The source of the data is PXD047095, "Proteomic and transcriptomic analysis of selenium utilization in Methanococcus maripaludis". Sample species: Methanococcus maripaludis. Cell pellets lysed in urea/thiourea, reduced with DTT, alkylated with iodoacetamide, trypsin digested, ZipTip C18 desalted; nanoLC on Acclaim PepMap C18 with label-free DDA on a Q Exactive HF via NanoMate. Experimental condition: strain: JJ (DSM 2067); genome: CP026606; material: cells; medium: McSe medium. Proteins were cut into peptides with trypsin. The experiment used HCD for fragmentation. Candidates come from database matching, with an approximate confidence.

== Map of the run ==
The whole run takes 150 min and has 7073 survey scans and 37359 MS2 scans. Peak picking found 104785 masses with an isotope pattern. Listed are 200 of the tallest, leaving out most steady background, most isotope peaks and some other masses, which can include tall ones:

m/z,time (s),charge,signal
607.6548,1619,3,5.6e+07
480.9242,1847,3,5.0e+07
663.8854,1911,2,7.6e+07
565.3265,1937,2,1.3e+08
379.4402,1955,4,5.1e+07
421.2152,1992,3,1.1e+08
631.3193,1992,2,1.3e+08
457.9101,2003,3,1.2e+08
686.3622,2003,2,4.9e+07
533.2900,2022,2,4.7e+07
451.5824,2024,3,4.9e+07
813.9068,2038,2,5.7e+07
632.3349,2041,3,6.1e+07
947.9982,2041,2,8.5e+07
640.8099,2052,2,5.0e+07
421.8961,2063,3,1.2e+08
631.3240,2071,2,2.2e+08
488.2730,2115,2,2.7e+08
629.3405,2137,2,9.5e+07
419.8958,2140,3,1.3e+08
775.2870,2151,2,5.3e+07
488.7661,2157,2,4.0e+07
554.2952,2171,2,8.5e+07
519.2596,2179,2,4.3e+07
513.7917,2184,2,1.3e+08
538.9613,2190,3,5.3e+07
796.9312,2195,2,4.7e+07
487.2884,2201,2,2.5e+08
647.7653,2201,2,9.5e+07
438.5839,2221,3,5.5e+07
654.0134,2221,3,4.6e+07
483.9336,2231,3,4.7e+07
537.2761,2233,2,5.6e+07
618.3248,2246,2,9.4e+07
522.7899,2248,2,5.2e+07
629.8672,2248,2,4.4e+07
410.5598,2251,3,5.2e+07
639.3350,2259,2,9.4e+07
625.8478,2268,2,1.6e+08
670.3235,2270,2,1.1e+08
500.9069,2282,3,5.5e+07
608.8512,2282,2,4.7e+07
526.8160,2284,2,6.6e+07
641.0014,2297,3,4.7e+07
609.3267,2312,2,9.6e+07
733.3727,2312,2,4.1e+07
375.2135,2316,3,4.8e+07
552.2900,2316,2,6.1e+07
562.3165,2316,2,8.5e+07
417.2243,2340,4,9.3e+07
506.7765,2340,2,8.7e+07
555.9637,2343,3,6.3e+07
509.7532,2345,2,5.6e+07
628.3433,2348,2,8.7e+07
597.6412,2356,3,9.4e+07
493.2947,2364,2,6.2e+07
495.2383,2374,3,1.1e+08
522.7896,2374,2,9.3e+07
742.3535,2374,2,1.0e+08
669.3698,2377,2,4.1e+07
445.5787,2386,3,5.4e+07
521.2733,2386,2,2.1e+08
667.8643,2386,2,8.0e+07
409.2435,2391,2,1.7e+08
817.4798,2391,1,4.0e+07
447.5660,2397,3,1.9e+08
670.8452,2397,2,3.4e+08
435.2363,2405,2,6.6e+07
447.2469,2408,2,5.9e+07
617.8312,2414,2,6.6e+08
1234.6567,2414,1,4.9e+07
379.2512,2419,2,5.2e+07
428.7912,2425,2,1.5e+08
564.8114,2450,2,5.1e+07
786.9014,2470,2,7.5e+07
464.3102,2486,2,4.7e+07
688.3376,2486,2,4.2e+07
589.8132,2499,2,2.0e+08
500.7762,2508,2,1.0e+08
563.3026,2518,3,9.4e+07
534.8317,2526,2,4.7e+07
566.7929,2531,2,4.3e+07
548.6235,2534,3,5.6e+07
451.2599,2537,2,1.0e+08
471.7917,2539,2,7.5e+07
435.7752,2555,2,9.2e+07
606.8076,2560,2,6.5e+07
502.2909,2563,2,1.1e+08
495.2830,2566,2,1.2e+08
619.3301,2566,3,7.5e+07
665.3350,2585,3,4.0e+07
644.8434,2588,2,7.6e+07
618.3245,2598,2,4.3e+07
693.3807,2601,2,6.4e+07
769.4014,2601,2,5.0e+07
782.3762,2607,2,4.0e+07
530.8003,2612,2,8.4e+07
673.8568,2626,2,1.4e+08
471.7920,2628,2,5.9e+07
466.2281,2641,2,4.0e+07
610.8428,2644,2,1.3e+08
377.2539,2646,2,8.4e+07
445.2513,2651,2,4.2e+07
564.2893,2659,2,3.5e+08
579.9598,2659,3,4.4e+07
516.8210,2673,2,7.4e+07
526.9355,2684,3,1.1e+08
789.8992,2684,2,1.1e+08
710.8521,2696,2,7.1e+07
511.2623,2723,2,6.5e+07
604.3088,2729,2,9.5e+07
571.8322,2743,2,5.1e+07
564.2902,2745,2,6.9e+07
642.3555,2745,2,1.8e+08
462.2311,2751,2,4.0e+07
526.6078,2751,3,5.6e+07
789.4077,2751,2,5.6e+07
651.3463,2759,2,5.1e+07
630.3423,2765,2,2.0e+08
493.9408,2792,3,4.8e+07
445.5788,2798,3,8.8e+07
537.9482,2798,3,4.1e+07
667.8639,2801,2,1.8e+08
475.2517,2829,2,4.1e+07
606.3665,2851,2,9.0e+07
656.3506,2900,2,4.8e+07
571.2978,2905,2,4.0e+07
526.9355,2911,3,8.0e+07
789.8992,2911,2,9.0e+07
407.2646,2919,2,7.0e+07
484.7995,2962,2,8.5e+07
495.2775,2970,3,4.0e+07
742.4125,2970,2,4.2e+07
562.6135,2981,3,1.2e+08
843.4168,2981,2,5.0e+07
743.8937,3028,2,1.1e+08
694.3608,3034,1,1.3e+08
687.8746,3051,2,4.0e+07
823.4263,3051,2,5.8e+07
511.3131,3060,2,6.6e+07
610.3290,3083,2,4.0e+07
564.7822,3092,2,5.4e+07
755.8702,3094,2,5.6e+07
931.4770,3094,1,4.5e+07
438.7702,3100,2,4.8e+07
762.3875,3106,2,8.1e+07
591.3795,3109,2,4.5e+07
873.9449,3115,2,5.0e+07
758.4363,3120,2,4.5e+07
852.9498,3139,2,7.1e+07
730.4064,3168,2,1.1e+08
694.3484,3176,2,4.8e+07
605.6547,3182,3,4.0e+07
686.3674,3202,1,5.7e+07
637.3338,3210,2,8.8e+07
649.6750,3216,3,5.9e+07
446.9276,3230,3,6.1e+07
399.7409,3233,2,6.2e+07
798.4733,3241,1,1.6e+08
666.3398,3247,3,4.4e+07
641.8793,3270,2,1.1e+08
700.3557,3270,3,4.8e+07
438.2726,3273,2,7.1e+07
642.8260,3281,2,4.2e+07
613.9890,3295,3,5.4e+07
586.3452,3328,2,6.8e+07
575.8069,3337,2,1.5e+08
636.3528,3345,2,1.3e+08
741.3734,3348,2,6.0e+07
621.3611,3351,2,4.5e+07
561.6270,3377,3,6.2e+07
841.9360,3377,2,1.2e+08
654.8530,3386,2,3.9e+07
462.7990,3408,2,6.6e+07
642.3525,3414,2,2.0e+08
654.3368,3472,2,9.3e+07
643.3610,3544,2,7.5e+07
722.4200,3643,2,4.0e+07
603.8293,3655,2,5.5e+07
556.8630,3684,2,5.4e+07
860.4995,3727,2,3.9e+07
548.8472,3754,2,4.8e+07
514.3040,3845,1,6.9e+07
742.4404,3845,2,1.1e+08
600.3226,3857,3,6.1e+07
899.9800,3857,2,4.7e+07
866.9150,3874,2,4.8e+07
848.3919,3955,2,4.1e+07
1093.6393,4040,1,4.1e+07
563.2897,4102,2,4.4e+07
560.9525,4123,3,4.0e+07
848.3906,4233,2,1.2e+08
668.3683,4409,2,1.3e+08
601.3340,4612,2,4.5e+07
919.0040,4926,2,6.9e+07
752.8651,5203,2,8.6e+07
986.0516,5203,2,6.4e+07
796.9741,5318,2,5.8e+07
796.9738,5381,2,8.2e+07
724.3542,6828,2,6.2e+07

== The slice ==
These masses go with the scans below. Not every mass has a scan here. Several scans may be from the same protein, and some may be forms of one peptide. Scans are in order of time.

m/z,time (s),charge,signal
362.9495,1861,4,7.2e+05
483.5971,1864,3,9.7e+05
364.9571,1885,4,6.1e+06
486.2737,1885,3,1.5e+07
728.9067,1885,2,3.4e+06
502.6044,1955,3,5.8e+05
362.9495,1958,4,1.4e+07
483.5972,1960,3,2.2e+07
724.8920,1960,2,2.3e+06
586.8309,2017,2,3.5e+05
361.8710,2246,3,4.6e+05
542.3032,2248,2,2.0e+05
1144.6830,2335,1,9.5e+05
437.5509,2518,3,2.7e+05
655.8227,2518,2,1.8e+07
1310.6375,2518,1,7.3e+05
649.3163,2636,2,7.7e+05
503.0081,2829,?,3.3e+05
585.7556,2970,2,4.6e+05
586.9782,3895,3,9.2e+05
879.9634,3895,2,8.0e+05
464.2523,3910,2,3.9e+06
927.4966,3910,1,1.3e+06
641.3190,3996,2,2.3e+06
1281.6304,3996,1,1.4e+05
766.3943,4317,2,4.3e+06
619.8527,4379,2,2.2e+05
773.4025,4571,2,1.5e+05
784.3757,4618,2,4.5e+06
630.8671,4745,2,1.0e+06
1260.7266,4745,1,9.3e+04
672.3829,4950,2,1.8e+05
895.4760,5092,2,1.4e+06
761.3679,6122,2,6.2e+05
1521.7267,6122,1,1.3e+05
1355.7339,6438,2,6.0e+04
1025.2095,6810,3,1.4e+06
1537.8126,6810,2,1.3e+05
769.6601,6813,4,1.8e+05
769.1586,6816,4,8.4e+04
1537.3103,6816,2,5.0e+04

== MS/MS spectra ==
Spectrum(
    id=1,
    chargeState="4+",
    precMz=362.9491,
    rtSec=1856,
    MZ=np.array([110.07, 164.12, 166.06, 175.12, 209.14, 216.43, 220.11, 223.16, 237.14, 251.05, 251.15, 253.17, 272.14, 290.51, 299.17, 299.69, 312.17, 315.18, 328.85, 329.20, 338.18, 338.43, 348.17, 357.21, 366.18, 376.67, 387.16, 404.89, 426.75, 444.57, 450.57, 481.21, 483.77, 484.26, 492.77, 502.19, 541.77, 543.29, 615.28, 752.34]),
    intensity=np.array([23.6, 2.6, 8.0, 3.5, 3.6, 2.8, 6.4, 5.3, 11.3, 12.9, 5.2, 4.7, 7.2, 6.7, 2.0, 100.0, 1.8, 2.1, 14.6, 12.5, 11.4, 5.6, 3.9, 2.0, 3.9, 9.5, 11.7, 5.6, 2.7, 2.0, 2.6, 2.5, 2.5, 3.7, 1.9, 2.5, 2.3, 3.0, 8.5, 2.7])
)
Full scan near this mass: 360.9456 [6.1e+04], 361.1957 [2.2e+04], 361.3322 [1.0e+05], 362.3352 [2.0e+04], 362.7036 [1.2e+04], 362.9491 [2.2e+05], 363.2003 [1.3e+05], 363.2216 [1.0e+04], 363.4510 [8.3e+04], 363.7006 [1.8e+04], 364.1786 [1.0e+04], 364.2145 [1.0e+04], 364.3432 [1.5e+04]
Top candidate: VHLDDRDIRPGR - 0.99
Interpreted peaks: imm. H = 110.07; y(1) = 175.12; a(2) = 209.14; internal HL-CO = 223.16; b(2) = 237.14; internal HL = 251.15; internal DR = 272.14; y(7)+++ = 290.51; y(5)++ = 299.69; y(3)-NH3 = 312.17; y(8)+++ = 328.85; y(3) = 329.20; y(11)++++ = 338.18; y(11)++++ isotope = 338.43; y(6)++ = 357.21; internal HLD = 366.18; internal DDR = 387.16; y(10)+++ = 404.89; y(7)-NH3++ = 426.75; y(11)+++ = 450.57; internal HLDD = 481.21; y(8)-H2O++ = 483.77; y(8)-NH3++ = 484.26; y(8)++ = 492.77; internal DDRD = 502.19; y(9)-NH3++ = 541.77

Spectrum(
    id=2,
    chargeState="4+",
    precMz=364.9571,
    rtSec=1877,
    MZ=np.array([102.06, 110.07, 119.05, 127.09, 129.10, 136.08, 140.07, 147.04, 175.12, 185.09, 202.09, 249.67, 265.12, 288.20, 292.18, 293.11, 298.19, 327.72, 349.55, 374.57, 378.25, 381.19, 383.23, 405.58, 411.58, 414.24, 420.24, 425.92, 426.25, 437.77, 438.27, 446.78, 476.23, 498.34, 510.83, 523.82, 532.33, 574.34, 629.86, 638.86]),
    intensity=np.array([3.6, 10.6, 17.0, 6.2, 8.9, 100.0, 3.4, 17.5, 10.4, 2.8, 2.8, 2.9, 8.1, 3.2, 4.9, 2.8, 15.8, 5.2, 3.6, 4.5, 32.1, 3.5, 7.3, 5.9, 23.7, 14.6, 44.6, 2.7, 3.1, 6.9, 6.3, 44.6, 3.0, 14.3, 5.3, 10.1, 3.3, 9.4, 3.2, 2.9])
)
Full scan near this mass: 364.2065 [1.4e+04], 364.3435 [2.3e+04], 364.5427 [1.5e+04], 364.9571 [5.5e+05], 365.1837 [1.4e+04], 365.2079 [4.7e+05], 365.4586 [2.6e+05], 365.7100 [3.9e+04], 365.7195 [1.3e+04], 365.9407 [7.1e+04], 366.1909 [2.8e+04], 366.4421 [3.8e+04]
Top candidate: YETK(carb)HTRPLIR - 0.80
Interpreted peaks: imm. E = 102.06; imm. H = 110.07; imm. Y = 136.08; y(1) = 175.12; y(4)++ = 249.67; a(2) = 265.12; y(2) = 288.20; b(2) = 293.11; y(7)+++ = 298.19; y(5)++ = 327.72; y(6)++ = 378.25; y(7)-H2O++ = 437.77; y(7)-NH3++ = 438.27; y(7)++ = 446.78; y(4) = 498.34; y(8)-NH3++ = 523.82; y(8)++ = 532.33; y(9)-NH3++ = 574.34; y(10)-NH3++ = 638.86

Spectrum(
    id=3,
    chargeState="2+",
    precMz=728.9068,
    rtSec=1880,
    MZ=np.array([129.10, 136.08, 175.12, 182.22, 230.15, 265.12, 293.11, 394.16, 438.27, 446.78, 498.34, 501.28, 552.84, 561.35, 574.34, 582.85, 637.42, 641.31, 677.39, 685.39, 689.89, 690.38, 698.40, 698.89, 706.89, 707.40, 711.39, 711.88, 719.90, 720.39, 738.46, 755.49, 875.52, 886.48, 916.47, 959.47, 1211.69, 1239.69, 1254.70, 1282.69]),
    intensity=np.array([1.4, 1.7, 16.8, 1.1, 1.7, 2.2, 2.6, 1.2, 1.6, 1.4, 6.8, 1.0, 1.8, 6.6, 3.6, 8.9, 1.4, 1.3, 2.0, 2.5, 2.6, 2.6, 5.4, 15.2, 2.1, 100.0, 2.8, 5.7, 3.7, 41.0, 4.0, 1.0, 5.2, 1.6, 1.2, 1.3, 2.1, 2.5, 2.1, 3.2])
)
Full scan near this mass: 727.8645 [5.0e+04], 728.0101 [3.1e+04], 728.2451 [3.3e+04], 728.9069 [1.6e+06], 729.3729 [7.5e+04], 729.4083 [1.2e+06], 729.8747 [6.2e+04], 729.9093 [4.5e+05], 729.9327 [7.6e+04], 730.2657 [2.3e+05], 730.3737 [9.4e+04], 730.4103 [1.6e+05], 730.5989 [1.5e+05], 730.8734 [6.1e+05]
Top candidate: YETK(carb)HTRPLIR - 0.90
Interpreted peaks: imm. Y = 136.08; y(1) = 175.12; a(2) = 265.12; b(2) = 293.11; b(3) = 394.16; y(7)-NH3++ = 438.27; y(7)++ = 446.78; y(4) = 498.34; y(9)-NH3++ = 574.34; y(9)++ = 582.85; y(5)-NH3 = 637.42; prec-H2O++ = 719.90; prec-NH3++ = 720.39; y(6)-NH3 = 738.46; y(6) = 755.49; y(7)-NH3 = 875.52; b(7) = 959.47; a(10) = 1254.70; b(10) = 1282.69

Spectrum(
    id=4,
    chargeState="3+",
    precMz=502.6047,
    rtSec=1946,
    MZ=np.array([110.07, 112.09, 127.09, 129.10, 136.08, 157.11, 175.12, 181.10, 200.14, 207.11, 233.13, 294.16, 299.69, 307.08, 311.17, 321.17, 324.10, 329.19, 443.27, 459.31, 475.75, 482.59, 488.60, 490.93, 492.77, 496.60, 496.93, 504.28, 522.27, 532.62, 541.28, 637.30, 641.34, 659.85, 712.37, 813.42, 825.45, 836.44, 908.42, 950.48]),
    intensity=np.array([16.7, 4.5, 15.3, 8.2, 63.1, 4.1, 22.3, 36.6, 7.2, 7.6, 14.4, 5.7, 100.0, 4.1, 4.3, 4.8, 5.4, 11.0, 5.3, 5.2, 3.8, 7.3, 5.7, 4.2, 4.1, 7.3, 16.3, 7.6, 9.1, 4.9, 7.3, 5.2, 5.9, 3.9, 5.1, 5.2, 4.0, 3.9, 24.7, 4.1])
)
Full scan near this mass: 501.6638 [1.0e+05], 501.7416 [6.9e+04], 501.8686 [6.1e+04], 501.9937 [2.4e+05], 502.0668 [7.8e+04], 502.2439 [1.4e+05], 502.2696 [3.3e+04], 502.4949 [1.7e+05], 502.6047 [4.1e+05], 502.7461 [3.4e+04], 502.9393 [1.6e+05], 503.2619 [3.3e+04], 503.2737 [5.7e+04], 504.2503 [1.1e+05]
Top candidate: (cam)-VHLDDRDIRPGR - 0.45; else VH(cam)LDDRDIRPGR - 0.25
Interpreted peaks (first sequence): imm. H = 110.07; imm. R-NH3 = 112.09; a(1) = 129.10; y(1)-H2O = 157.11; y(1) = 175.12; b(2) = 294.16; y(5)++ = 299.69; y(3) = 329.19; y(8)++ = 492.77; prec-H2O+++ = 496.60; prec-NH3+++ = 496.93; b(4) = 522.27; y(9)-H2O++ = 541.28; b(5) = 637.30; b(7) = 908.42

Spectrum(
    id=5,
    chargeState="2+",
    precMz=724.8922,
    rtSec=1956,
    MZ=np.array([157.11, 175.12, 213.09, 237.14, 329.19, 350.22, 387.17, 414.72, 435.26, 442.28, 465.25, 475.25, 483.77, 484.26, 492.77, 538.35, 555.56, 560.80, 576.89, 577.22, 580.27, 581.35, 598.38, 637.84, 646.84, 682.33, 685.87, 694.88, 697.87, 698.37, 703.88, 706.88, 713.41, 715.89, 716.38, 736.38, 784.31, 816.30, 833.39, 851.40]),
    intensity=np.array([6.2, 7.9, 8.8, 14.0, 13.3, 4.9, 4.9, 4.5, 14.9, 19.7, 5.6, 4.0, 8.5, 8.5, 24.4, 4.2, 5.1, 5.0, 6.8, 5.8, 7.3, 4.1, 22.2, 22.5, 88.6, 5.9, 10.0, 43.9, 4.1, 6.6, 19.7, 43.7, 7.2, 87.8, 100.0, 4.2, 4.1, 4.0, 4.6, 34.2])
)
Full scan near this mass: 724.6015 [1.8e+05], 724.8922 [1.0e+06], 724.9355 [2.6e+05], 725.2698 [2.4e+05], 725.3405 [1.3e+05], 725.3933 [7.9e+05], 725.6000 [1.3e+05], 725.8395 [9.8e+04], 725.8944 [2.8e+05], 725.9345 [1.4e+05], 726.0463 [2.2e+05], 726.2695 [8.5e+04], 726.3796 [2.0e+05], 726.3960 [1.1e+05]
The same neutral mass as scan 1, at another charge, but 2 min later. Shared peaks include scan 1's b(2), y(1), y(3) and y(8)++.
Top candidate: VHLDDRDIRPGR - 0.99
Interpreted peaks: y(1)-H2O = 157.11; y(1) = 175.12; b(2) = 237.14; y(3) = 329.19; b(3) = 350.22; y(7)++ = 435.26; b(4) = 465.25; y(8)-H2O++ = 483.77; y(8)-NH3++ = 484.26; y(8)++ = 492.77; b(9)++ = 560.80; b(5) = 580.27; y(5)-NH3 = 581.35; y(5) = 598.38; b(11)++ = 637.84; y(6) = 713.41; prec-H2O++ = 715.89; prec-NH3++ = 716.38; b(6) = 736.38; b(7)-H2O = 833.39; b(7) = 851.40

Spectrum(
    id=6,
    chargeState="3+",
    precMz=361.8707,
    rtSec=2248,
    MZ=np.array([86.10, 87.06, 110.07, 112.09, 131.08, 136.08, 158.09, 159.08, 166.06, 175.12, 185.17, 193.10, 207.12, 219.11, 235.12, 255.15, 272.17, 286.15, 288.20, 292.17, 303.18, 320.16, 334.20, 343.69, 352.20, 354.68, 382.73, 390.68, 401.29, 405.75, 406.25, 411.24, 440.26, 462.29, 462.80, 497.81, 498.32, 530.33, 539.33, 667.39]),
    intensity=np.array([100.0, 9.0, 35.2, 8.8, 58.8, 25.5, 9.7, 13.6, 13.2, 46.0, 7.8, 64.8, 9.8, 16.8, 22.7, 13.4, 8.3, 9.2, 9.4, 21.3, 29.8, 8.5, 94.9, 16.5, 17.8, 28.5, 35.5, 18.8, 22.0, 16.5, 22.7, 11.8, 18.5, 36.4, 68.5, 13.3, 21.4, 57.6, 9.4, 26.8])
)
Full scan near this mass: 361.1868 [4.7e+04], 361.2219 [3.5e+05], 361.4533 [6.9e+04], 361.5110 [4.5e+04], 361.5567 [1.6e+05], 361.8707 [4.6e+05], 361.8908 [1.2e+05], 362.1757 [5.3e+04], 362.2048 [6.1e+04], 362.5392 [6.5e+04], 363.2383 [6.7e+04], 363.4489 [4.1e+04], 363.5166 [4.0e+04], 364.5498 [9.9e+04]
Top candidate: RYSFEILR - 0.99
Interpreted peaks: imm. L/I = 86.10; imm. R-NH3 = 112.09; imm. Y = 136.08; y(1)-NH3 = 158.09; y(1) = 175.12; y(2) = 288.20; y(3) = 401.29; y(4) = 530.33

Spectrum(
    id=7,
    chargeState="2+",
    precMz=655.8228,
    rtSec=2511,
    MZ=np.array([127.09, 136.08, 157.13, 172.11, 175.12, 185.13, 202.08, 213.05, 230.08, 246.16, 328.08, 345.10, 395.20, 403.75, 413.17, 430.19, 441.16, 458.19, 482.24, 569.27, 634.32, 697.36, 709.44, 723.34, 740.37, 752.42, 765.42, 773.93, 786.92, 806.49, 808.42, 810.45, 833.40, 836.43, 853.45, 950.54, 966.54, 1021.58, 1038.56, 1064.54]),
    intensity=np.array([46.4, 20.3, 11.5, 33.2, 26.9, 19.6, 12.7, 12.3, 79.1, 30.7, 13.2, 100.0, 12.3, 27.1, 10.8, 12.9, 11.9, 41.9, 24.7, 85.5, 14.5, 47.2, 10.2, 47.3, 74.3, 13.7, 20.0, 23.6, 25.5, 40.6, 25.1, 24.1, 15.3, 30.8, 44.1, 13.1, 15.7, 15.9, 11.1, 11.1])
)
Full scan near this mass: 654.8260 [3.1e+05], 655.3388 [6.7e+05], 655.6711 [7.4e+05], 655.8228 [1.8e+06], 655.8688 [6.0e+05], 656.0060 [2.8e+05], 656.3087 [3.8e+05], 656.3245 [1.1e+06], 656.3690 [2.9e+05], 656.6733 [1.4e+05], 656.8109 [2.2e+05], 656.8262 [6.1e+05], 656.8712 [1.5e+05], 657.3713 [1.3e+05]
Top candidate: NDDLIK(carb)SSGYR - 0.90
Interpreted peaks: imm. Y = 136.08; y(1) = 175.12; a(2) = 202.08; b(2)-NH3 = 213.05; b(2) = 230.08; b(3)-NH3 = 328.08; b(3) = 345.10; y(3) = 395.20; a(4) = 430.19; b(4)-NH3 = 441.16; b(4) = 458.19; y(4) = 482.24; y(5) = 569.27; y(6)-NH3 = 723.34; y(6) = 740.37; y(7)-NH3 = 836.43; y(7) = 853.45; y(8) = 966.54; y(9)-NH3 = 1064.54

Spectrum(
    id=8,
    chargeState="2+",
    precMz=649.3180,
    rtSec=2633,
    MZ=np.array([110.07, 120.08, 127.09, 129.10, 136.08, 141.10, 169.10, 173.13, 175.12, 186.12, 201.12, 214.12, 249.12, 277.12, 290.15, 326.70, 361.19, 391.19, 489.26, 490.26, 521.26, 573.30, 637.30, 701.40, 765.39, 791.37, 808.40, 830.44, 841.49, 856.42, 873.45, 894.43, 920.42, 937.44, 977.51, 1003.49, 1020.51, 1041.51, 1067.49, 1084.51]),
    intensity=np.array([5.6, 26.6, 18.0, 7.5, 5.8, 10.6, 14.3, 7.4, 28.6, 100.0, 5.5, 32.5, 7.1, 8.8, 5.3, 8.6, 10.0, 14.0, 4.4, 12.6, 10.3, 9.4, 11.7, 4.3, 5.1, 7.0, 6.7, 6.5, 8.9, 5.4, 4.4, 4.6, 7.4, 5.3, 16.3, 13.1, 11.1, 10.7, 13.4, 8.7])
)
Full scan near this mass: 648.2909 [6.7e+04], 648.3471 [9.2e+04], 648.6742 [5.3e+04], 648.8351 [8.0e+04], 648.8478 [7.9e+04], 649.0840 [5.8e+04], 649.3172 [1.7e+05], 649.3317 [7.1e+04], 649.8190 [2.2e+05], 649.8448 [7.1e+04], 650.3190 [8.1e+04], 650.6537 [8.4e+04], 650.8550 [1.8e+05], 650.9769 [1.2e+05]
Top candidate: NVFEK(carb)M(ox)VTDR - 0.90
Interpreted peaks: imm. F = 120.08; internal VT-CO = 173.13; y(1) = 175.12; a(2) = 186.12; internal VT = 201.12; b(2) = 214.12; internal FE-CO = 249.12; internal FE = 277.12; y(2) = 290.15; b(3) = 361.19; y(3) = 391.19; y(4) = 490.26; y(5)-CH4SO = 573.30; y(5) = 637.30; y(6)-NH3 = 791.37; y(6) = 808.40; y(7)-CH4SO = 873.45; y(7)-NH3 = 920.42; y(7) = 937.44; y(8)-CH4SO = 1020.51; y(8)-NH3 = 1067.49; y(8) = 1084.51

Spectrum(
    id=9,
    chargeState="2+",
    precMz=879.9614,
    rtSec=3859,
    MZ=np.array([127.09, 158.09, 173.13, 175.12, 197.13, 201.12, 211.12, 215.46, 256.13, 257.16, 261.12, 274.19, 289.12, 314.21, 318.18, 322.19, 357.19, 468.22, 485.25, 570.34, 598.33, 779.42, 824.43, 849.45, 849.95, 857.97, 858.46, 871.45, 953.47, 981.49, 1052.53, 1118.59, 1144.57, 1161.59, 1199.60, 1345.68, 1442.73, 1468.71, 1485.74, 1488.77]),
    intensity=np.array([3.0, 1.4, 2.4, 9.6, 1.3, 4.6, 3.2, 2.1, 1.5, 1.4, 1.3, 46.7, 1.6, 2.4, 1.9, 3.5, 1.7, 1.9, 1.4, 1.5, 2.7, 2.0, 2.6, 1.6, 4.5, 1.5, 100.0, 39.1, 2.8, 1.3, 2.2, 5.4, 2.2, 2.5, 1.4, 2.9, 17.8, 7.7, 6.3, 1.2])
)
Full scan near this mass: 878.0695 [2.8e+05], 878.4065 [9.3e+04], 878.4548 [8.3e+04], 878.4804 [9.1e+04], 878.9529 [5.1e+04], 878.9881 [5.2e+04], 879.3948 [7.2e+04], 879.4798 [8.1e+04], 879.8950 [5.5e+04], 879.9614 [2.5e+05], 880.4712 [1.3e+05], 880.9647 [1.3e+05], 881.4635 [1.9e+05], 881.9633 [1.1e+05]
Top candidate: AREQLPEEVFK(carb)DVR - 0.90
Interpreted peaks: y(1)-NH3 = 158.09; y(1) = 175.12; b(2)-NH3 = 211.12; y(2)-NH3 = 257.16; y(2) = 274.19; b(3) = 357.19; b(4)-NH3 = 468.22; b(4) = 485.25; a(5) = 570.34; b(5) = 598.33; b(7) = 824.43; prec-NH3++ = 871.45; b(8) = 953.47; y(9)-NH3 = 1144.57; y(9) = 1161.59; b(10) = 1199.60; b(12)-NH3 = 1468.71; b(12) = 1485.74

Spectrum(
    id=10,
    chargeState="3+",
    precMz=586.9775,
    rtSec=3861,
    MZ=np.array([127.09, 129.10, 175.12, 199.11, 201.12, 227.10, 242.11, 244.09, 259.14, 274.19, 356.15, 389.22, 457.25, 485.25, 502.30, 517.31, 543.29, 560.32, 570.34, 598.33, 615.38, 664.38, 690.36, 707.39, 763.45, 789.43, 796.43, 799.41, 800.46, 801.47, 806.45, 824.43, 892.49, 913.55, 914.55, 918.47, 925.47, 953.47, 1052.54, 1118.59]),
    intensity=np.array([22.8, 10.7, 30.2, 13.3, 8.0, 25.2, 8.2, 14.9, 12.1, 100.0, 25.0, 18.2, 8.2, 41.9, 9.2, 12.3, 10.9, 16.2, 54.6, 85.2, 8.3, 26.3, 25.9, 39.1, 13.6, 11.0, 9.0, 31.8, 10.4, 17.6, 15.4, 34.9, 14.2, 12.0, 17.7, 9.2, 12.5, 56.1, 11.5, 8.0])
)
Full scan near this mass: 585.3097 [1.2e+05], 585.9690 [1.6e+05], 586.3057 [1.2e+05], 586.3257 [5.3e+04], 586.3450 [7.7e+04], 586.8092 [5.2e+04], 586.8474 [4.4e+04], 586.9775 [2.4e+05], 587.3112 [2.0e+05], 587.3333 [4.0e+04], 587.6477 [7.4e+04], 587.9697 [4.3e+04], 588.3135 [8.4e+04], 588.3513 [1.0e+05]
Same neutral mass as scan 9, in a different charge state and at about the same time. The peaks in common include scan 9's b(4), b(5), b(7), b(8), y(1) and y(2).
Top candidate: AREQLPEEVFK(carb)DVR - 0.90
Interpreted peaks: y(1) = 175.12; internal PE-CO = 199.11; internal PE = 227.10; y(2) = 274.19; internal PEE = 356.15; y(3) = 389.22; a(4) = 457.25; b(4) = 485.25; y(4)-NH3 = 543.29; y(4) = 560.32; a(5) = 570.34; b(5) = 598.33; y(5)-NH3 = 690.36; y(5) = 707.39; y(6)-NH3 = 789.43; a(7) = 796.43; y(6) = 806.45; b(7) = 824.43; y(7)-NH3 = 918.47; a(8) = 925.47; b(8) = 953.47; b(9) = 1052.54

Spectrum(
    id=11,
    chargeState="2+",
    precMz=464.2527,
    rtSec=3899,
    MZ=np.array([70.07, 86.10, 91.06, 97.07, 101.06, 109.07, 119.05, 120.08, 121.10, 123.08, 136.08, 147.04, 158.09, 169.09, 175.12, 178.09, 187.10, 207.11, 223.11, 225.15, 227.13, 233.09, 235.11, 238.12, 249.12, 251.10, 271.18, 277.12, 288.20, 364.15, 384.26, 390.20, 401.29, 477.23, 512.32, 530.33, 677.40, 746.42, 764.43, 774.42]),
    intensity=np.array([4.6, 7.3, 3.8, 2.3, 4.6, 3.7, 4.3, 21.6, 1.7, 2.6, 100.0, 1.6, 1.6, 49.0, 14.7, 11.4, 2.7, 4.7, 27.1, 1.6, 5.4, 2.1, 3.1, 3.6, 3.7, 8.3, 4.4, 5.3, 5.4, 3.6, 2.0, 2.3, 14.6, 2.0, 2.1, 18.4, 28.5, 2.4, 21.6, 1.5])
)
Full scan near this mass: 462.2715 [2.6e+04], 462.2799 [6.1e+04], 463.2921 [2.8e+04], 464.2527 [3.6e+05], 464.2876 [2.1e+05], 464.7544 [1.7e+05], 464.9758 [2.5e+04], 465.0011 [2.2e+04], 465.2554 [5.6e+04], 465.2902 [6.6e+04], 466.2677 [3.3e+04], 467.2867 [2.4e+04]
Against scan 6, this peptide measures about 156.10 Da lighter. Recurring here: scan 6's y(1), y(2), y(3) and y(4).
Top candidate: YSFEILR - 0.99
Interpreted peaks: imm. L/I = 86.10; imm. F = 120.08; imm. Y = 136.08; y(1)-NH3 = 158.09; y(1) = 175.12; internal SF-CO = 207.11; a(2) = 223.11; b(2)-H2O = 233.09; internal SF = 235.11; internal FE-CO = 249.12; b(2) = 251.10; y(2)-NH3 = 271.18; internal FE = 277.12; y(2) = 288.20; internal SFE = 364.15; y(3)-NH3 = 384.26; internal FEI = 390.20; y(3) = 401.29; internal SFEI = 477.23; y(4)-H2O = 512.32; y(4) = 530.33; y(5) = 677.40; y(6)-H2O = 746.42; y(6) = 764.43

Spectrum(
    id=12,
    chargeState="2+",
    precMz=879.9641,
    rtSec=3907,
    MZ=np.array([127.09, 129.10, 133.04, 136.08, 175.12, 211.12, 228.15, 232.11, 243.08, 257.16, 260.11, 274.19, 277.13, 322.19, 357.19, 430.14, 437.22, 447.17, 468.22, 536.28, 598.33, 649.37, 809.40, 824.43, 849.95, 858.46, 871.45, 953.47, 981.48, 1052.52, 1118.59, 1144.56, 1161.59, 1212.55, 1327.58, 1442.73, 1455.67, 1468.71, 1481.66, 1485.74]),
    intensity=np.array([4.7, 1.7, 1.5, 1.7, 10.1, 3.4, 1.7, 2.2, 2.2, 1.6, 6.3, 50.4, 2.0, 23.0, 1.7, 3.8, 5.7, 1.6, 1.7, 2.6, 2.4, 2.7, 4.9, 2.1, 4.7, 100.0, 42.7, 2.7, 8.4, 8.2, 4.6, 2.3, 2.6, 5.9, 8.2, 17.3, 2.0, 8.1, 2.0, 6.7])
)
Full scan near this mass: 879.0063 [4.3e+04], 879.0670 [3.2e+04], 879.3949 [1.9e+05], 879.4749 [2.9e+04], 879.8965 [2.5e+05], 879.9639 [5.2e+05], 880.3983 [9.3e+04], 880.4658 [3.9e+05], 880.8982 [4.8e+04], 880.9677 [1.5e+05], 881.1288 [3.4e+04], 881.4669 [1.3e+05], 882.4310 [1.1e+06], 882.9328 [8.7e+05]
Same neutral mass as scan 10, in a different charge state. The peaks in common include that scan's b(5), b(7), b(8), y(1) and y(2).
Top candidate: AREQLPEEVFK(carb)DVR - 0.85
Interpreted peaks: y(1) = 175.12; b(2)-NH3 = 211.12; b(2) = 228.15; y(2)-NH3 = 257.16; y(2) = 274.19; b(3) = 357.19; b(4)-NH3 = 468.22; b(5) = 598.33; b(7) = 824.43; prec-NH3++ = 871.45; b(8) = 953.47; y(9)-NH3 = 1144.56; y(9) = 1161.59; b(12)-NH3 = 1468.71; b(12) = 1485.74

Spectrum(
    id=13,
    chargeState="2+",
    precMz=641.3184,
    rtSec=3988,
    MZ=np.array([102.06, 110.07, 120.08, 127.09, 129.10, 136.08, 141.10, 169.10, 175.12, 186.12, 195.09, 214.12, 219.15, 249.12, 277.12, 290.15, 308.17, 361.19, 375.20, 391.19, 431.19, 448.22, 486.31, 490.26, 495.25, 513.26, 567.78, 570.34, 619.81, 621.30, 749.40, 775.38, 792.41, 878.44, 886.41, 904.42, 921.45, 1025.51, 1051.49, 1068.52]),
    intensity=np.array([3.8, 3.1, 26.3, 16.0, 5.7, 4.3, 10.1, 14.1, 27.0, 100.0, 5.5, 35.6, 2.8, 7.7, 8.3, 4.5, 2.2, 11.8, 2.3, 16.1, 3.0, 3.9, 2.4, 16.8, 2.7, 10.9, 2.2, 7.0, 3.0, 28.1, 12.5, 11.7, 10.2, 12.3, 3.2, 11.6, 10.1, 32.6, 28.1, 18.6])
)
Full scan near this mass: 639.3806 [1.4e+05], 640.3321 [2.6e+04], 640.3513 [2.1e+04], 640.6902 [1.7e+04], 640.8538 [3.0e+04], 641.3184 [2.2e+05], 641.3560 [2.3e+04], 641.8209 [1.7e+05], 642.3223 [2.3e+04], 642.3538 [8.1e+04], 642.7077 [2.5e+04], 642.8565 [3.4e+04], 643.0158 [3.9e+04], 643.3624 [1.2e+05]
Compared with scan 8, this peptide measures about 16.00 Da lighter. Recurring here: that scan's b(2), b(3), y(1), y(2), y(3) and y(4). Moved by the same mass: scan 8's y(5) to 621.30, y(6) to 792.41, y(7) to 921.45, y(8) to 1068.52.
Top candidate: NVFEK(carb)MVTDR - 0.90
Interpreted peaks: imm. E = 102.06; imm. F = 120.08; y(1) = 175.12; a(2) = 186.12; b(2) = 214.12; internal FE-CO = 249.12; internal FE = 277.12; y(2) = 290.15; b(3) = 361.19; y(3) = 391.19; internal FEK(carb) = 448.22; y(4) = 490.26; y(5) = 621.30; y(6)-NH3 = 775.38; y(6) = 792.41; y(7)-NH3 = 904.42; y(7) = 921.45; y(8)-NH3 = 1051.49; y(8) = 1068.52

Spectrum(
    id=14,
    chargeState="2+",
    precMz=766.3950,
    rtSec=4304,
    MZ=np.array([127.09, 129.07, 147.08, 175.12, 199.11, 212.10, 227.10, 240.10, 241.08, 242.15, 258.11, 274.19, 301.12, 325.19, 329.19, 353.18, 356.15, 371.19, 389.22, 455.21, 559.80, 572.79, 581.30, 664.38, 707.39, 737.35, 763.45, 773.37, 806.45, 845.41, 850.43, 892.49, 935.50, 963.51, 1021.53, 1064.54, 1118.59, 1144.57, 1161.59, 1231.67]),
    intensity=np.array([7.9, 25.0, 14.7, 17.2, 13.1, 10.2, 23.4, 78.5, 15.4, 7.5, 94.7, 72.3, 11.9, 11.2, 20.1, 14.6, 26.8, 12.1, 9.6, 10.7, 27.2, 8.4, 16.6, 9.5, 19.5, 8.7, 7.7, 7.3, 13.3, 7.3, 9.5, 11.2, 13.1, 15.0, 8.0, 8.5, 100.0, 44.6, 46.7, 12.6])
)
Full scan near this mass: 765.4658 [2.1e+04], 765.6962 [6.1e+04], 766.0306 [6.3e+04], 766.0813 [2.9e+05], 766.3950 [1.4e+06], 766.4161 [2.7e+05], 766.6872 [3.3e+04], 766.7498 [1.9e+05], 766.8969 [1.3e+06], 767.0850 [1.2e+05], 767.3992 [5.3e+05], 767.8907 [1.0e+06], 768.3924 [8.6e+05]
Against scan 9, this peptide measures about 227.13 Da lighter. Recurring here: scan 9's y(1), y(2) and y(9). Moved by the same mass: scan 9's b(4) to 258.11 (b(2) here), b(5) to 371.19 (b(3) here).
Top candidate: EQLPEEVFK(carb)DVR - 0.85
Interpreted peaks: y(1) = 175.12; internal PE-CO = 199.11; internal PE = 227.10; b(2)-H2O = 240.10; b(2)-NH3 = 241.08; internal QL = 242.15; b(2) = 258.11; y(2) = 274.19; b(3)-H2O = 353.18; internal PEE = 356.15; b(3) = 371.19; y(3) = 389.22; internal PEEV = 455.21; y(9)-NH3++ = 572.79; y(9)++ = 581.30; y(5) = 707.39; y(6) = 806.45; y(7) = 935.50; y(8) = 1064.54; y(9)-NH3 = 1144.57; y(9) = 1161.59

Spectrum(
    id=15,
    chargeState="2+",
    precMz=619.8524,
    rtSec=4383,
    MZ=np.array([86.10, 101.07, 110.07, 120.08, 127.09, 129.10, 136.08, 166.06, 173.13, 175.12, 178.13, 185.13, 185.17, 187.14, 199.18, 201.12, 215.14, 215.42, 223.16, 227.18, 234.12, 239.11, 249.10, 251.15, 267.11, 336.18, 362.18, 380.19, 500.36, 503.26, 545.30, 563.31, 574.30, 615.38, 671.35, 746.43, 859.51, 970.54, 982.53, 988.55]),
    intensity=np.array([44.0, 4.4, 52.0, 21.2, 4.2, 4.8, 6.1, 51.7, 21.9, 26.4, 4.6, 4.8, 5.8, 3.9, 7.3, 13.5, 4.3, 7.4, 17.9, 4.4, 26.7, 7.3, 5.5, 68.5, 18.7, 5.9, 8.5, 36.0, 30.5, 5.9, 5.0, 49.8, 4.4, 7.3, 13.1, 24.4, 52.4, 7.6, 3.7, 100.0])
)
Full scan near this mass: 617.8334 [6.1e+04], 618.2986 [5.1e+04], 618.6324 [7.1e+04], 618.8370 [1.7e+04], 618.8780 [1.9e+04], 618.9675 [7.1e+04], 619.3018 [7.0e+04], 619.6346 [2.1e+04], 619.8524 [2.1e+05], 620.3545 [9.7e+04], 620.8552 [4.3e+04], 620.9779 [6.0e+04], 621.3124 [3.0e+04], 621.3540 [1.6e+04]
Top candidate: IHEIMDLVLR - 0.99
Interpreted peaks: imm. L/I = 86.10; imm. H = 110.07; y(1) = 175.12; a(2) = 223.16; internal HE-CO = 239.11; internal HE-H2O = 249.10; b(2) = 251.15; internal HE = 267.11; b(3)-H2O = 362.18; b(3) = 380.19; y(4) = 500.36; y(9)++ = 563.31; y(5) = 615.38; y(6) = 746.43; y(7) = 859.51; y(8)-H2O = 970.54; y(8) = 988.55

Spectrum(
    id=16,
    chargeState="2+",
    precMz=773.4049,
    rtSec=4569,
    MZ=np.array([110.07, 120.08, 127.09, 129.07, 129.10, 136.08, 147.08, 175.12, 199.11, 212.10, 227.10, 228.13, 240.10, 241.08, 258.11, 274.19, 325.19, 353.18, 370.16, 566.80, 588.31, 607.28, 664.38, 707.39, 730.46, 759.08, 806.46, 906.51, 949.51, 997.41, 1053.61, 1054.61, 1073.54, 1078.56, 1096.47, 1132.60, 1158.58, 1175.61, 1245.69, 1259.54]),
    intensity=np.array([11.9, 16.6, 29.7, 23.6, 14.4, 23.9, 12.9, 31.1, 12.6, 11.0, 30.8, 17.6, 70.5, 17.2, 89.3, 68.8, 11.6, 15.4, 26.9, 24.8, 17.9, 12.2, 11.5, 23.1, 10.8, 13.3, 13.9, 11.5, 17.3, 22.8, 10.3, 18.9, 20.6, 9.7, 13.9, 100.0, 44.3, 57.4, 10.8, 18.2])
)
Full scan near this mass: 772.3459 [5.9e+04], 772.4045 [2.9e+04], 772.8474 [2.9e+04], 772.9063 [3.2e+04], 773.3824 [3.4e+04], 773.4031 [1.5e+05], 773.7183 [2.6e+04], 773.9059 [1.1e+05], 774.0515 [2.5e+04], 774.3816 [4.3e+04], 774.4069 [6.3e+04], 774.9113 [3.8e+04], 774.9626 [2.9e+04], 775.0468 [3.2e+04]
Against scan 14, the neutral mass is about 14.02 Da heavier. Shared peaks include scan 14's b(2), y(1) and y(2). Moved by the same mass, divided by the ion's charge: that scan's y(7) to 949.51, y(8) to 1078.56, y(9) to 1175.61, y(9)++ to 588.31.
Top candidate: EQLPEE(cam)VFKDVR - 0.70
Interpreted peaks: imm. F = 120.08; y(1) = 175.12; internal PE-CO = 199.11; internal PE = 227.10; b(2)-H2O = 240.10; b(2)-NH3 = 241.08; b(2) = 258.11; y(2) = 274.19; b(3)-H2O = 353.18; y(9)++ = 588.31; y(5) = 664.38; y(7) = 949.51; y(8) = 1078.56; y(9)-NH3 = 1158.58; y(9) = 1175.61

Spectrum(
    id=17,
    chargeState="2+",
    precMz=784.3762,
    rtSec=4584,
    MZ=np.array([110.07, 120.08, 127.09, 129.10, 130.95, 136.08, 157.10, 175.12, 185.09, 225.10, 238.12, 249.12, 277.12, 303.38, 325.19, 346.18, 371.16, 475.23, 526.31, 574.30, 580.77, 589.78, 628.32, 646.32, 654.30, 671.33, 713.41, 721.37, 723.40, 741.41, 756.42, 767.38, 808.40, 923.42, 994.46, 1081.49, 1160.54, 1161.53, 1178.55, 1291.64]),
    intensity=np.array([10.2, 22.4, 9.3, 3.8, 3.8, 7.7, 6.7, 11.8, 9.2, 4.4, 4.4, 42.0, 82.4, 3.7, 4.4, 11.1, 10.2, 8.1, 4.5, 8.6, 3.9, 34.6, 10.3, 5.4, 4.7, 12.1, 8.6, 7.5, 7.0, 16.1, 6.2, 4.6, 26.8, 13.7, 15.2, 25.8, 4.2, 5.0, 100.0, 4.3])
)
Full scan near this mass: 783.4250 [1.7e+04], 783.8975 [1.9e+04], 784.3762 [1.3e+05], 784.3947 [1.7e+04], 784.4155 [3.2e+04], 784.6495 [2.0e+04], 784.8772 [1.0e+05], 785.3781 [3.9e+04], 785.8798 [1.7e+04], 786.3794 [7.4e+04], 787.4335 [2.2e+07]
Top candidate: FEIPSADSFVEGNR - 0.99
Interpreted peaks: imm. F = 120.08; internal PS-CO = 157.10; y(1) = 175.12; internal PS = 185.09; a(2) = 249.12; b(2) = 277.12; y(3) = 346.18; internal PSAD = 371.16; y(4) = 475.23; y(11)-H2O++ = 580.77; y(11)++ = 589.78; y(12)++ = 646.32; y(6) = 721.37; y(7) = 808.40; y(8) = 923.42; b(9) = 994.46; y(10) = 1081.49; y(11)-H2O = 1160.54; y(11)-NH3 = 1161.53; y(11) = 1178.55; y(12) = 1291.64

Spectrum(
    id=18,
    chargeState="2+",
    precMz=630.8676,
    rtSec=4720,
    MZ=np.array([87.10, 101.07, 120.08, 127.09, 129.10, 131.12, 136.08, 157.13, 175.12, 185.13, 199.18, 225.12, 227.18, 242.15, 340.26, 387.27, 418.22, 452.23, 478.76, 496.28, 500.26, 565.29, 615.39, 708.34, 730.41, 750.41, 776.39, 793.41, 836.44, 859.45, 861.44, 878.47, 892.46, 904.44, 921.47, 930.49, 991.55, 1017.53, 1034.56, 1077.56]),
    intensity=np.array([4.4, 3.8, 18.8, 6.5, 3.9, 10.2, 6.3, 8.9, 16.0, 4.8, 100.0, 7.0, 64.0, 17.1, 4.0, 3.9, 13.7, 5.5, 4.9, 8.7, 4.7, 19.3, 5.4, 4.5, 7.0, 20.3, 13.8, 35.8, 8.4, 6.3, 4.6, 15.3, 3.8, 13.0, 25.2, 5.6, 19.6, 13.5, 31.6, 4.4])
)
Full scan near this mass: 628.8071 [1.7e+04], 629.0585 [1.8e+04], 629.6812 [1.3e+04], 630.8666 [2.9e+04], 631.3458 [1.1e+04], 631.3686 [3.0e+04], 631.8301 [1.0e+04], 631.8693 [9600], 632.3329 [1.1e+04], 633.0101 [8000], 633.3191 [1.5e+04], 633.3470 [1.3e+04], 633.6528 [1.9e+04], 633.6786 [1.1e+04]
Top candidate: LILQGK(carb)FGWR - 0.90
Interpreted peaks: imm. Q = 101.07; imm. F = 120.08; y(1) = 175.12; a(2) = 199.18; b(2) = 227.18; internal LQ = 242.15; b(3) = 340.26; y(3) = 418.22; y(4) = 565.29; y(6)-NH3 = 776.39; y(6) = 793.41; y(7)-NH3 = 904.44; y(7) = 921.47; y(8)-NH3 = 1017.53; y(8) = 1034.56

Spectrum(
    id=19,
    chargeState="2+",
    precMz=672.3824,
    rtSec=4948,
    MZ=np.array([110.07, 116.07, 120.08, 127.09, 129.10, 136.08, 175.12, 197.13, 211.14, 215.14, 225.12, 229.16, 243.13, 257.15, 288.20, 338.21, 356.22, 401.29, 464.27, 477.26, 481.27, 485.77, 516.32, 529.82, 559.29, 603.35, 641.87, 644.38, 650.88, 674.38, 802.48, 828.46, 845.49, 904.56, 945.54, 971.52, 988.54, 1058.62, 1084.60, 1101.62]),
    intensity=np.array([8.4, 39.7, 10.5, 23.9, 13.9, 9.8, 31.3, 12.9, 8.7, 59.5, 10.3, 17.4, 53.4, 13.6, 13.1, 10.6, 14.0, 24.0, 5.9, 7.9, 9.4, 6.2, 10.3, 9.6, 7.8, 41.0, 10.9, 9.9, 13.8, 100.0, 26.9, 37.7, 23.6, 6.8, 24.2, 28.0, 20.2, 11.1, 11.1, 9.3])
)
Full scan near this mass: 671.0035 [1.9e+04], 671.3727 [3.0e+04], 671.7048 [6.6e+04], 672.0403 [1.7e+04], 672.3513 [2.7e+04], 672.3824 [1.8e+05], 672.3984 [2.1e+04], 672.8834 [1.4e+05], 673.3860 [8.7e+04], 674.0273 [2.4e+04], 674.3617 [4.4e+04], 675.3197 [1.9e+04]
Top candidate: none found

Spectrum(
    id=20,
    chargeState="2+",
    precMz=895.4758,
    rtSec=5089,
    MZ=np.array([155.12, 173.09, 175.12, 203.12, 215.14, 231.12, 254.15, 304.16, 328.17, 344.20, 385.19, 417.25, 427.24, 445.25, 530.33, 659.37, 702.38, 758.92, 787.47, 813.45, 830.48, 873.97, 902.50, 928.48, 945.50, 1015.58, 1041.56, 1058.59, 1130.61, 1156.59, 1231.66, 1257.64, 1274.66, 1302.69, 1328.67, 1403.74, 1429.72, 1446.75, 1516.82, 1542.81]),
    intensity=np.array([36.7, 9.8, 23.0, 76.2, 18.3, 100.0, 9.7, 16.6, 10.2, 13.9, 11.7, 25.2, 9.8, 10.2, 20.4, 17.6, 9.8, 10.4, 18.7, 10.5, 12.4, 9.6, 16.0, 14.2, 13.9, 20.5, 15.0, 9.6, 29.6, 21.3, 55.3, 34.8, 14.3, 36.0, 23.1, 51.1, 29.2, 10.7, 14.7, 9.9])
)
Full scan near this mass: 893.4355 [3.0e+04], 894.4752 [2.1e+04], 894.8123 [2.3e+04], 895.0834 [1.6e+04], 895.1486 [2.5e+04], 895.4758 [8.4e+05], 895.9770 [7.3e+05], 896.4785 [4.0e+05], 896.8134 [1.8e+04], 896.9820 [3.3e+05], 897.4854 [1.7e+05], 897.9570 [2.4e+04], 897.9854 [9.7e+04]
Top candidate: not identified

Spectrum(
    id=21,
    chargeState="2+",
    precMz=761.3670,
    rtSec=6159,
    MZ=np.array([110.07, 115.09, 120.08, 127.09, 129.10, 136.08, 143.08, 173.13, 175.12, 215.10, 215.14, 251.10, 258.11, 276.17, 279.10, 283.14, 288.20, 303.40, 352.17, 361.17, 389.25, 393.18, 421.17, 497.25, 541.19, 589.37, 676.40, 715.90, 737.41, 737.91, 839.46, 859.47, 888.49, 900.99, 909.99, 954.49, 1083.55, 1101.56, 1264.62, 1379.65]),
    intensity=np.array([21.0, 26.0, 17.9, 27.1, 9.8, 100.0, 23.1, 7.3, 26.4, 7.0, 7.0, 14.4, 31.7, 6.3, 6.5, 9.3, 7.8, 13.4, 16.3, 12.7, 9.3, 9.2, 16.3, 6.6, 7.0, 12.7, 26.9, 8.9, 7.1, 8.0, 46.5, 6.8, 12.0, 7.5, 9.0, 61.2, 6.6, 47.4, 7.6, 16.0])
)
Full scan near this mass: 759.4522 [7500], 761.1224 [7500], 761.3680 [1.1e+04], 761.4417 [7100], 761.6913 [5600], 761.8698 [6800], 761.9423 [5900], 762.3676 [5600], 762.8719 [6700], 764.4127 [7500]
Top candidate: (carb)-VDYFDYSSLLTR - 0.85
Interpreted peaks: a(1) = 115.09; imm. F = 120.08; imm. Y = 136.08; b(1) = 143.08; y(1) = 175.12; internal LT = 215.14; internal YS = 251.10; b(2) = 258.11; y(2) = 276.17; internal DY = 279.10; y(3) = 389.25; a(3) = 393.18; b(3) = 421.17; internal DYFD = 541.19; y(5) = 589.37; y(6) = 676.40; y(7) = 839.46; y(8) = 954.49; y(9)-H2O = 1083.55; y(9) = 1101.56; y(10) = 1264.62; y(11) = 1379.65

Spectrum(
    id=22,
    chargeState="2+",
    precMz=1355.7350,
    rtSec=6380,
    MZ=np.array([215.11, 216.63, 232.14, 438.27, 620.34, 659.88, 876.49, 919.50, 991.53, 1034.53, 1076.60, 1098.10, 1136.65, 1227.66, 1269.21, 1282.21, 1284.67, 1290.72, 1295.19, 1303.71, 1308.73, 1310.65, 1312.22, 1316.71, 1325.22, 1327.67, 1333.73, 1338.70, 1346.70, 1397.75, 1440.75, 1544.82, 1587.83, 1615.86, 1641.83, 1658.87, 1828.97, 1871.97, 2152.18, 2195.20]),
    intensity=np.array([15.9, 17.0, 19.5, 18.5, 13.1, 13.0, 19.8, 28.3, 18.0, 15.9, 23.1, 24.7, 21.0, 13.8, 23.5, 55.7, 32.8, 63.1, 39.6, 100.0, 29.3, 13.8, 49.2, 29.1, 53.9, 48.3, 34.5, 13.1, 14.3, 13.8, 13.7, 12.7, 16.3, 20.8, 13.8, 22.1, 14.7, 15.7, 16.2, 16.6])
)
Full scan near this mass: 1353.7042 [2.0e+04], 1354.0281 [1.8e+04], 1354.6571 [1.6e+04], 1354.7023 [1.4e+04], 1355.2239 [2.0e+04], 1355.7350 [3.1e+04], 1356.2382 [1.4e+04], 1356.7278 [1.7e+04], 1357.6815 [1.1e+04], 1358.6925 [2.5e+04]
Top candidate: no confident match

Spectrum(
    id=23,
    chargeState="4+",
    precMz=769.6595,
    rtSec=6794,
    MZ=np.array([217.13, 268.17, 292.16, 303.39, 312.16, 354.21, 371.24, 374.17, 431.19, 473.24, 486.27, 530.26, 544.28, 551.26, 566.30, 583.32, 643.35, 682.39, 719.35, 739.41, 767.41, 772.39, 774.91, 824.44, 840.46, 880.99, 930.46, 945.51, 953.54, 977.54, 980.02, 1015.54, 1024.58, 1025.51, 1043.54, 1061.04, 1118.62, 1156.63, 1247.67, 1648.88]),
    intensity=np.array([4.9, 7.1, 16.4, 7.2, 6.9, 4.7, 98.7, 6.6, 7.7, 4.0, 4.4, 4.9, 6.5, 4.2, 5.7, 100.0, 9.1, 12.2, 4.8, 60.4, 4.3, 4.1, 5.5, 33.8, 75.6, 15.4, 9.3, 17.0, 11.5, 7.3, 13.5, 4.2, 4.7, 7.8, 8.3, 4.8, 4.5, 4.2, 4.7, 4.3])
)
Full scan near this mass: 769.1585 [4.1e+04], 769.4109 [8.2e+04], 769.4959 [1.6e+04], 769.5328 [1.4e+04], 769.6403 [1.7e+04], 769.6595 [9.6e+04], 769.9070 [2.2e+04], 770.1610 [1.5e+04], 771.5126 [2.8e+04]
Top candidate: IGPFEVESALISHPAVLEC(cam)AITGVPDPVR with an M+2 precursor - 0.99
Interpreted peaks: b(3) = 268.17; y(5)++ = 292.16; internal VPD = 312.16; y(3)-NH3 = 354.21; y(3) = 371.24; internal PFE = 374.17; internal GPFE = 431.19; internal PFEV = 473.24; y(4) = 486.27; b(5) = 544.28; y(5)-NH3 = 566.30; y(5) = 583.32; b(6) = 643.35; y(6) = 682.39; y(7) = 739.41; b(7) = 772.39; b(15)++ = 774.91; b(16)++ = 824.44; y(8) = 840.46; b(17)++ = 880.99; b(9) = 930.46; b(18)++ = 945.51; y(9) = 953.54; y(10) = 1024.58; b(19)++ = 1025.51; b(10) = 1043.54; b(20)++ = 1061.04; b(11) = 1156.63

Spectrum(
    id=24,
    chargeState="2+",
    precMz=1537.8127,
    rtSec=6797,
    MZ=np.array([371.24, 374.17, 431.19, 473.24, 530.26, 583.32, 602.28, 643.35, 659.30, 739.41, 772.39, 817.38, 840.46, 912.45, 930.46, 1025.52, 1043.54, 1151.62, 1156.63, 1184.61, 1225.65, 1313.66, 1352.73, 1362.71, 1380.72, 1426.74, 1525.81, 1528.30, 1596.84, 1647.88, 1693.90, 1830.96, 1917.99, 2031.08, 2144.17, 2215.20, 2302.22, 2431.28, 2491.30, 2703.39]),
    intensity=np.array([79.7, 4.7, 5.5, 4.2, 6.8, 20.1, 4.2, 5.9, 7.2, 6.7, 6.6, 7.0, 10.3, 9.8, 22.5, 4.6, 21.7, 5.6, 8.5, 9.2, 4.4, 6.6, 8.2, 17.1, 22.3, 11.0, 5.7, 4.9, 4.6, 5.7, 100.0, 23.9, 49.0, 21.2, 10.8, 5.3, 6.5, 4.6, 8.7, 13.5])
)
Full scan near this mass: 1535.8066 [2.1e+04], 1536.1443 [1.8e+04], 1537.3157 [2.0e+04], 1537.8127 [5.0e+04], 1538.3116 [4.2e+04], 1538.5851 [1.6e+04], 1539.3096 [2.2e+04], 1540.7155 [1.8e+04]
Top candidate: IGPFEVESALISHPAVLEC(cam)AITGVPDPVR with an M+1 precursor - 0.99
Interpreted peaks: y(3) = 371.24; internal PFE = 374.17; internal GPFE = 431.19; internal PFEV = 473.24; y(5) = 583.32; internal PFEVE = 602.28; b(6) = 643.35; y(7) = 739.41; b(7) = 772.39; y(8) = 840.46; b(9)-H2O = 912.45; b(9) = 930.46; b(19)++ = 1025.52; b(10) = 1043.54; y(22)++ = 1151.62; b(11) = 1156.63; y(11) = 1184.61; b(12)-H2O = 1225.65; y(12) = 1313.66; a(13) = 1352.73; b(13)-H2O = 1362.71; b(13) = 1380.72; y(13) = 1426.74; y(14) = 1525.81; prec-H2O++ = 1528.30; y(15) = 1596.84; b(16) = 1647.88; y(16) = 1693.90; y(17) = 1830.96; y(18) = 1917.99; y(19) = 2031.08; y(20) = 2144.17; y(21) = 2215.20; y(22) = 2302.22; y(23) = 2431.28; b(24) = 2491.30; b(26) = 2703.39

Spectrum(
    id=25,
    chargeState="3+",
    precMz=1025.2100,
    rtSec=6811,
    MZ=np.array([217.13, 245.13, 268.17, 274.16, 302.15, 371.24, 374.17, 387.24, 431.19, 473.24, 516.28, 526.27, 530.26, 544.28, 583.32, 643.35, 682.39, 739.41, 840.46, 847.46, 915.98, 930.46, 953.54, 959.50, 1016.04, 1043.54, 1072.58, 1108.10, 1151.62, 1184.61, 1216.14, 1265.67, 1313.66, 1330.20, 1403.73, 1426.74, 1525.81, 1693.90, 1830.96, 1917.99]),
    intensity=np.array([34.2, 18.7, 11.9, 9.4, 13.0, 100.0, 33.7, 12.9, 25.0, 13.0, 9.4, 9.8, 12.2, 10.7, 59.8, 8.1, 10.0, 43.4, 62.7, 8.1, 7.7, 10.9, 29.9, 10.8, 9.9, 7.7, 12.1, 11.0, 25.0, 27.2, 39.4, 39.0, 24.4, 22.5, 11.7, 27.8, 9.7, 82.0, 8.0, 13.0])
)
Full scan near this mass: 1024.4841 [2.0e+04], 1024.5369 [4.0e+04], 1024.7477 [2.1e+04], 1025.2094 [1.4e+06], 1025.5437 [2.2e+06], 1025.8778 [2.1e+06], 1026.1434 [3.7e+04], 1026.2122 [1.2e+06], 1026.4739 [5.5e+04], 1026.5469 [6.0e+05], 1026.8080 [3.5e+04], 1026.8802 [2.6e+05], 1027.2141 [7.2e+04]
Top candidate: IGPFEVESALISHPAVLEC(cam)AITGVPDPVR - 0.99
Interpreted peaks: internal PF-CO = 217.13; internal PF = 245.13; b(3) = 268.17; internal GPF = 302.15; y(3) = 371.24; internal PFE = 374.17; internal GPFE = 431.19; internal PFEV = 473.24; a(5) = 516.28; b(5)-H2O = 526.27; b(5) = 544.28; y(5) = 583.32; b(6) = 643.35; y(6) = 682.39; y(7) = 739.41; y(8) = 840.46; y(16)++ = 847.46; y(17)++ = 915.98; b(9) = 930.46; y(9) = 953.54; y(18)++ = 959.50; y(19)++ = 1016.04; b(10) = 1043.54; y(20)++ = 1072.58; y(21)++ = 1108.10; y(22)++ = 1151.62; y(11) = 1184.61; y(23)++ = 1216.14; y(24)++ = 1265.67; y(12) = 1313.66; y(25)++ = 1330.20; y(26)++ = 1403.73; y(13) = 1426.74; y(14) = 1525.81; y(16) = 1693.90; y(17) = 1830.96; y(18) = 1917.99

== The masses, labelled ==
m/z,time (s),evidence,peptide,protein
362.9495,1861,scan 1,VHLDDRDIRPGR,proS
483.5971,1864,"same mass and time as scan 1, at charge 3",VHLDDRDIRPGR,proS
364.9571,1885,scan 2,YETK(carb)HTRPLIR (uncertain),"proS, if the peptide is right"
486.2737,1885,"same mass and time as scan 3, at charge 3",YETK(carb)HTRPLIR,proS
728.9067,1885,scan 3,YETK(carb)HTRPLIR,proS
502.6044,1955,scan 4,(cam)-VHLDDRDIRPGR (only a guess),"proS, if the peptide is right"
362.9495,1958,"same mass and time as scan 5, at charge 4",VHLDDRDIRPGR,proS
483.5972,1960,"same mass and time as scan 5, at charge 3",VHLDDRDIRPGR,proS
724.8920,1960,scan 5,VHLDDRDIRPGR,proS
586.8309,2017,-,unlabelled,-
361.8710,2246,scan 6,RYSFEILR,proS
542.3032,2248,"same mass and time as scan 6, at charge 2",RYSFEILR,proS
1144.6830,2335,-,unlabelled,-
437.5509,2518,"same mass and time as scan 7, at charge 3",NDDLIK(carb)SSGYR,AMP-binding protein (A0A8T4H6D6)
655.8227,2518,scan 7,NDDLIK(carb)SSGYR,AMP-binding protein (A0A8T4H6D6)
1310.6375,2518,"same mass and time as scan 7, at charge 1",NDDLIK(carb)SSGYR,AMP-binding protein (A0A8T4H6D6)
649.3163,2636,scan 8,NVFEK(carb)M(ox)VTDR,protein-glutamate O-methyltransferase (A0A7J9P9X8)
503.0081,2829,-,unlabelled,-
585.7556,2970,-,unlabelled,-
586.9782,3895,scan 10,AREQLPEEVFK(carb)DVR,eif2b
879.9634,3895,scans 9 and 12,AREQLPEEVFK(carb)DVR,eif2b
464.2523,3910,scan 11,YSFEILR,proS
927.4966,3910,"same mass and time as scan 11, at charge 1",YSFEILR,proS
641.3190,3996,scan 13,NVFEK(carb)MVTDR,protein-glutamate O-methyltransferase (A0A7J9P9X8)
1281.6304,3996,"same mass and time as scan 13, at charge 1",NVFEK(carb)MVTDR,protein-glutamate O-methyltransferase (A0A7J9P9X8)
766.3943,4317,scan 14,EQLPEEVFK(carb)DVR,eif2b
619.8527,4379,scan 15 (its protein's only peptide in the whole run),IHEIMDLVLR,Uncharacterized protein (A0A2L1C914) (rests on one peptide)
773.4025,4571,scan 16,EQLPEE(cam)VFKDVR (uncertain),"eif2b, if the peptide is right"
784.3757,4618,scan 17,FEIPSADSFVEGNR,eif2b
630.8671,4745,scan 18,LILQGK(carb)FGWR,eif2b
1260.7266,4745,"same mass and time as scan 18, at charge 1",LILQGK(carb)FGWR,eif2b
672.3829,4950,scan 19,unlabelled,-
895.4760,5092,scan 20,unlabelled,-
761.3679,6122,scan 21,(carb)-VDYFDYSSLLTR,eif2b
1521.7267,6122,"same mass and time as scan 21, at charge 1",(carb)-VDYFDYSSLLTR,eif2b
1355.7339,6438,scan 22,unlabelled,-
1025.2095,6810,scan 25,IGPFEVESALISHPAVLEC(cam)AITGVPDPVR,AMP-binding protein (A0A8T4H6D6)
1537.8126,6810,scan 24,IGPFEVESALISHPAVLEC(cam)AITGVPDPVR with an M+1 precursor,AMP-binding protein (A0A8T4H6D6)
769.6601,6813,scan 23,IGPFEVESALISHPAVLEC(cam)AITGVPDPVR with an M+2 precursor,AMP-binding protein (A0A8T4H6D6)
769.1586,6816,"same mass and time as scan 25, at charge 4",IGPFEVESALISHPAVLEC(cam)AITGVPDPVR,AMP-binding protein (A0A8T4H6D6)
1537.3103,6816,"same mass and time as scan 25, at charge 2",IGPFEVESALISHPAVLEC(cam)AITGVPDPVR,AMP-binding protein (A0A8T4H6D6)

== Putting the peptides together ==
- Scans 1, 3, 5, 6 and 11: 4 peptides of Proline--tRNA ligase (proS, Q6LZD3). These scans cover residues 38-45, 133-143 and 312-323 of its 460 residues. Scans 2 and 4 may belong here too.
- Scans 7, 23, 24 and 25: 2 peptides of AMP-binding protein (H0S71_03055, A0A8T4H6D6). These scans cover residues 450-489 of its 558 residues.
- Scans 9, 10, 12, 14, 17, 18 and 21: 5 peptides of Translation initiation factor 2 subunit beta (eif2b, Q6M0H3). These scans cover residues 2-41 and 80-89 of its 138 residues. Scan 16 may belong here too.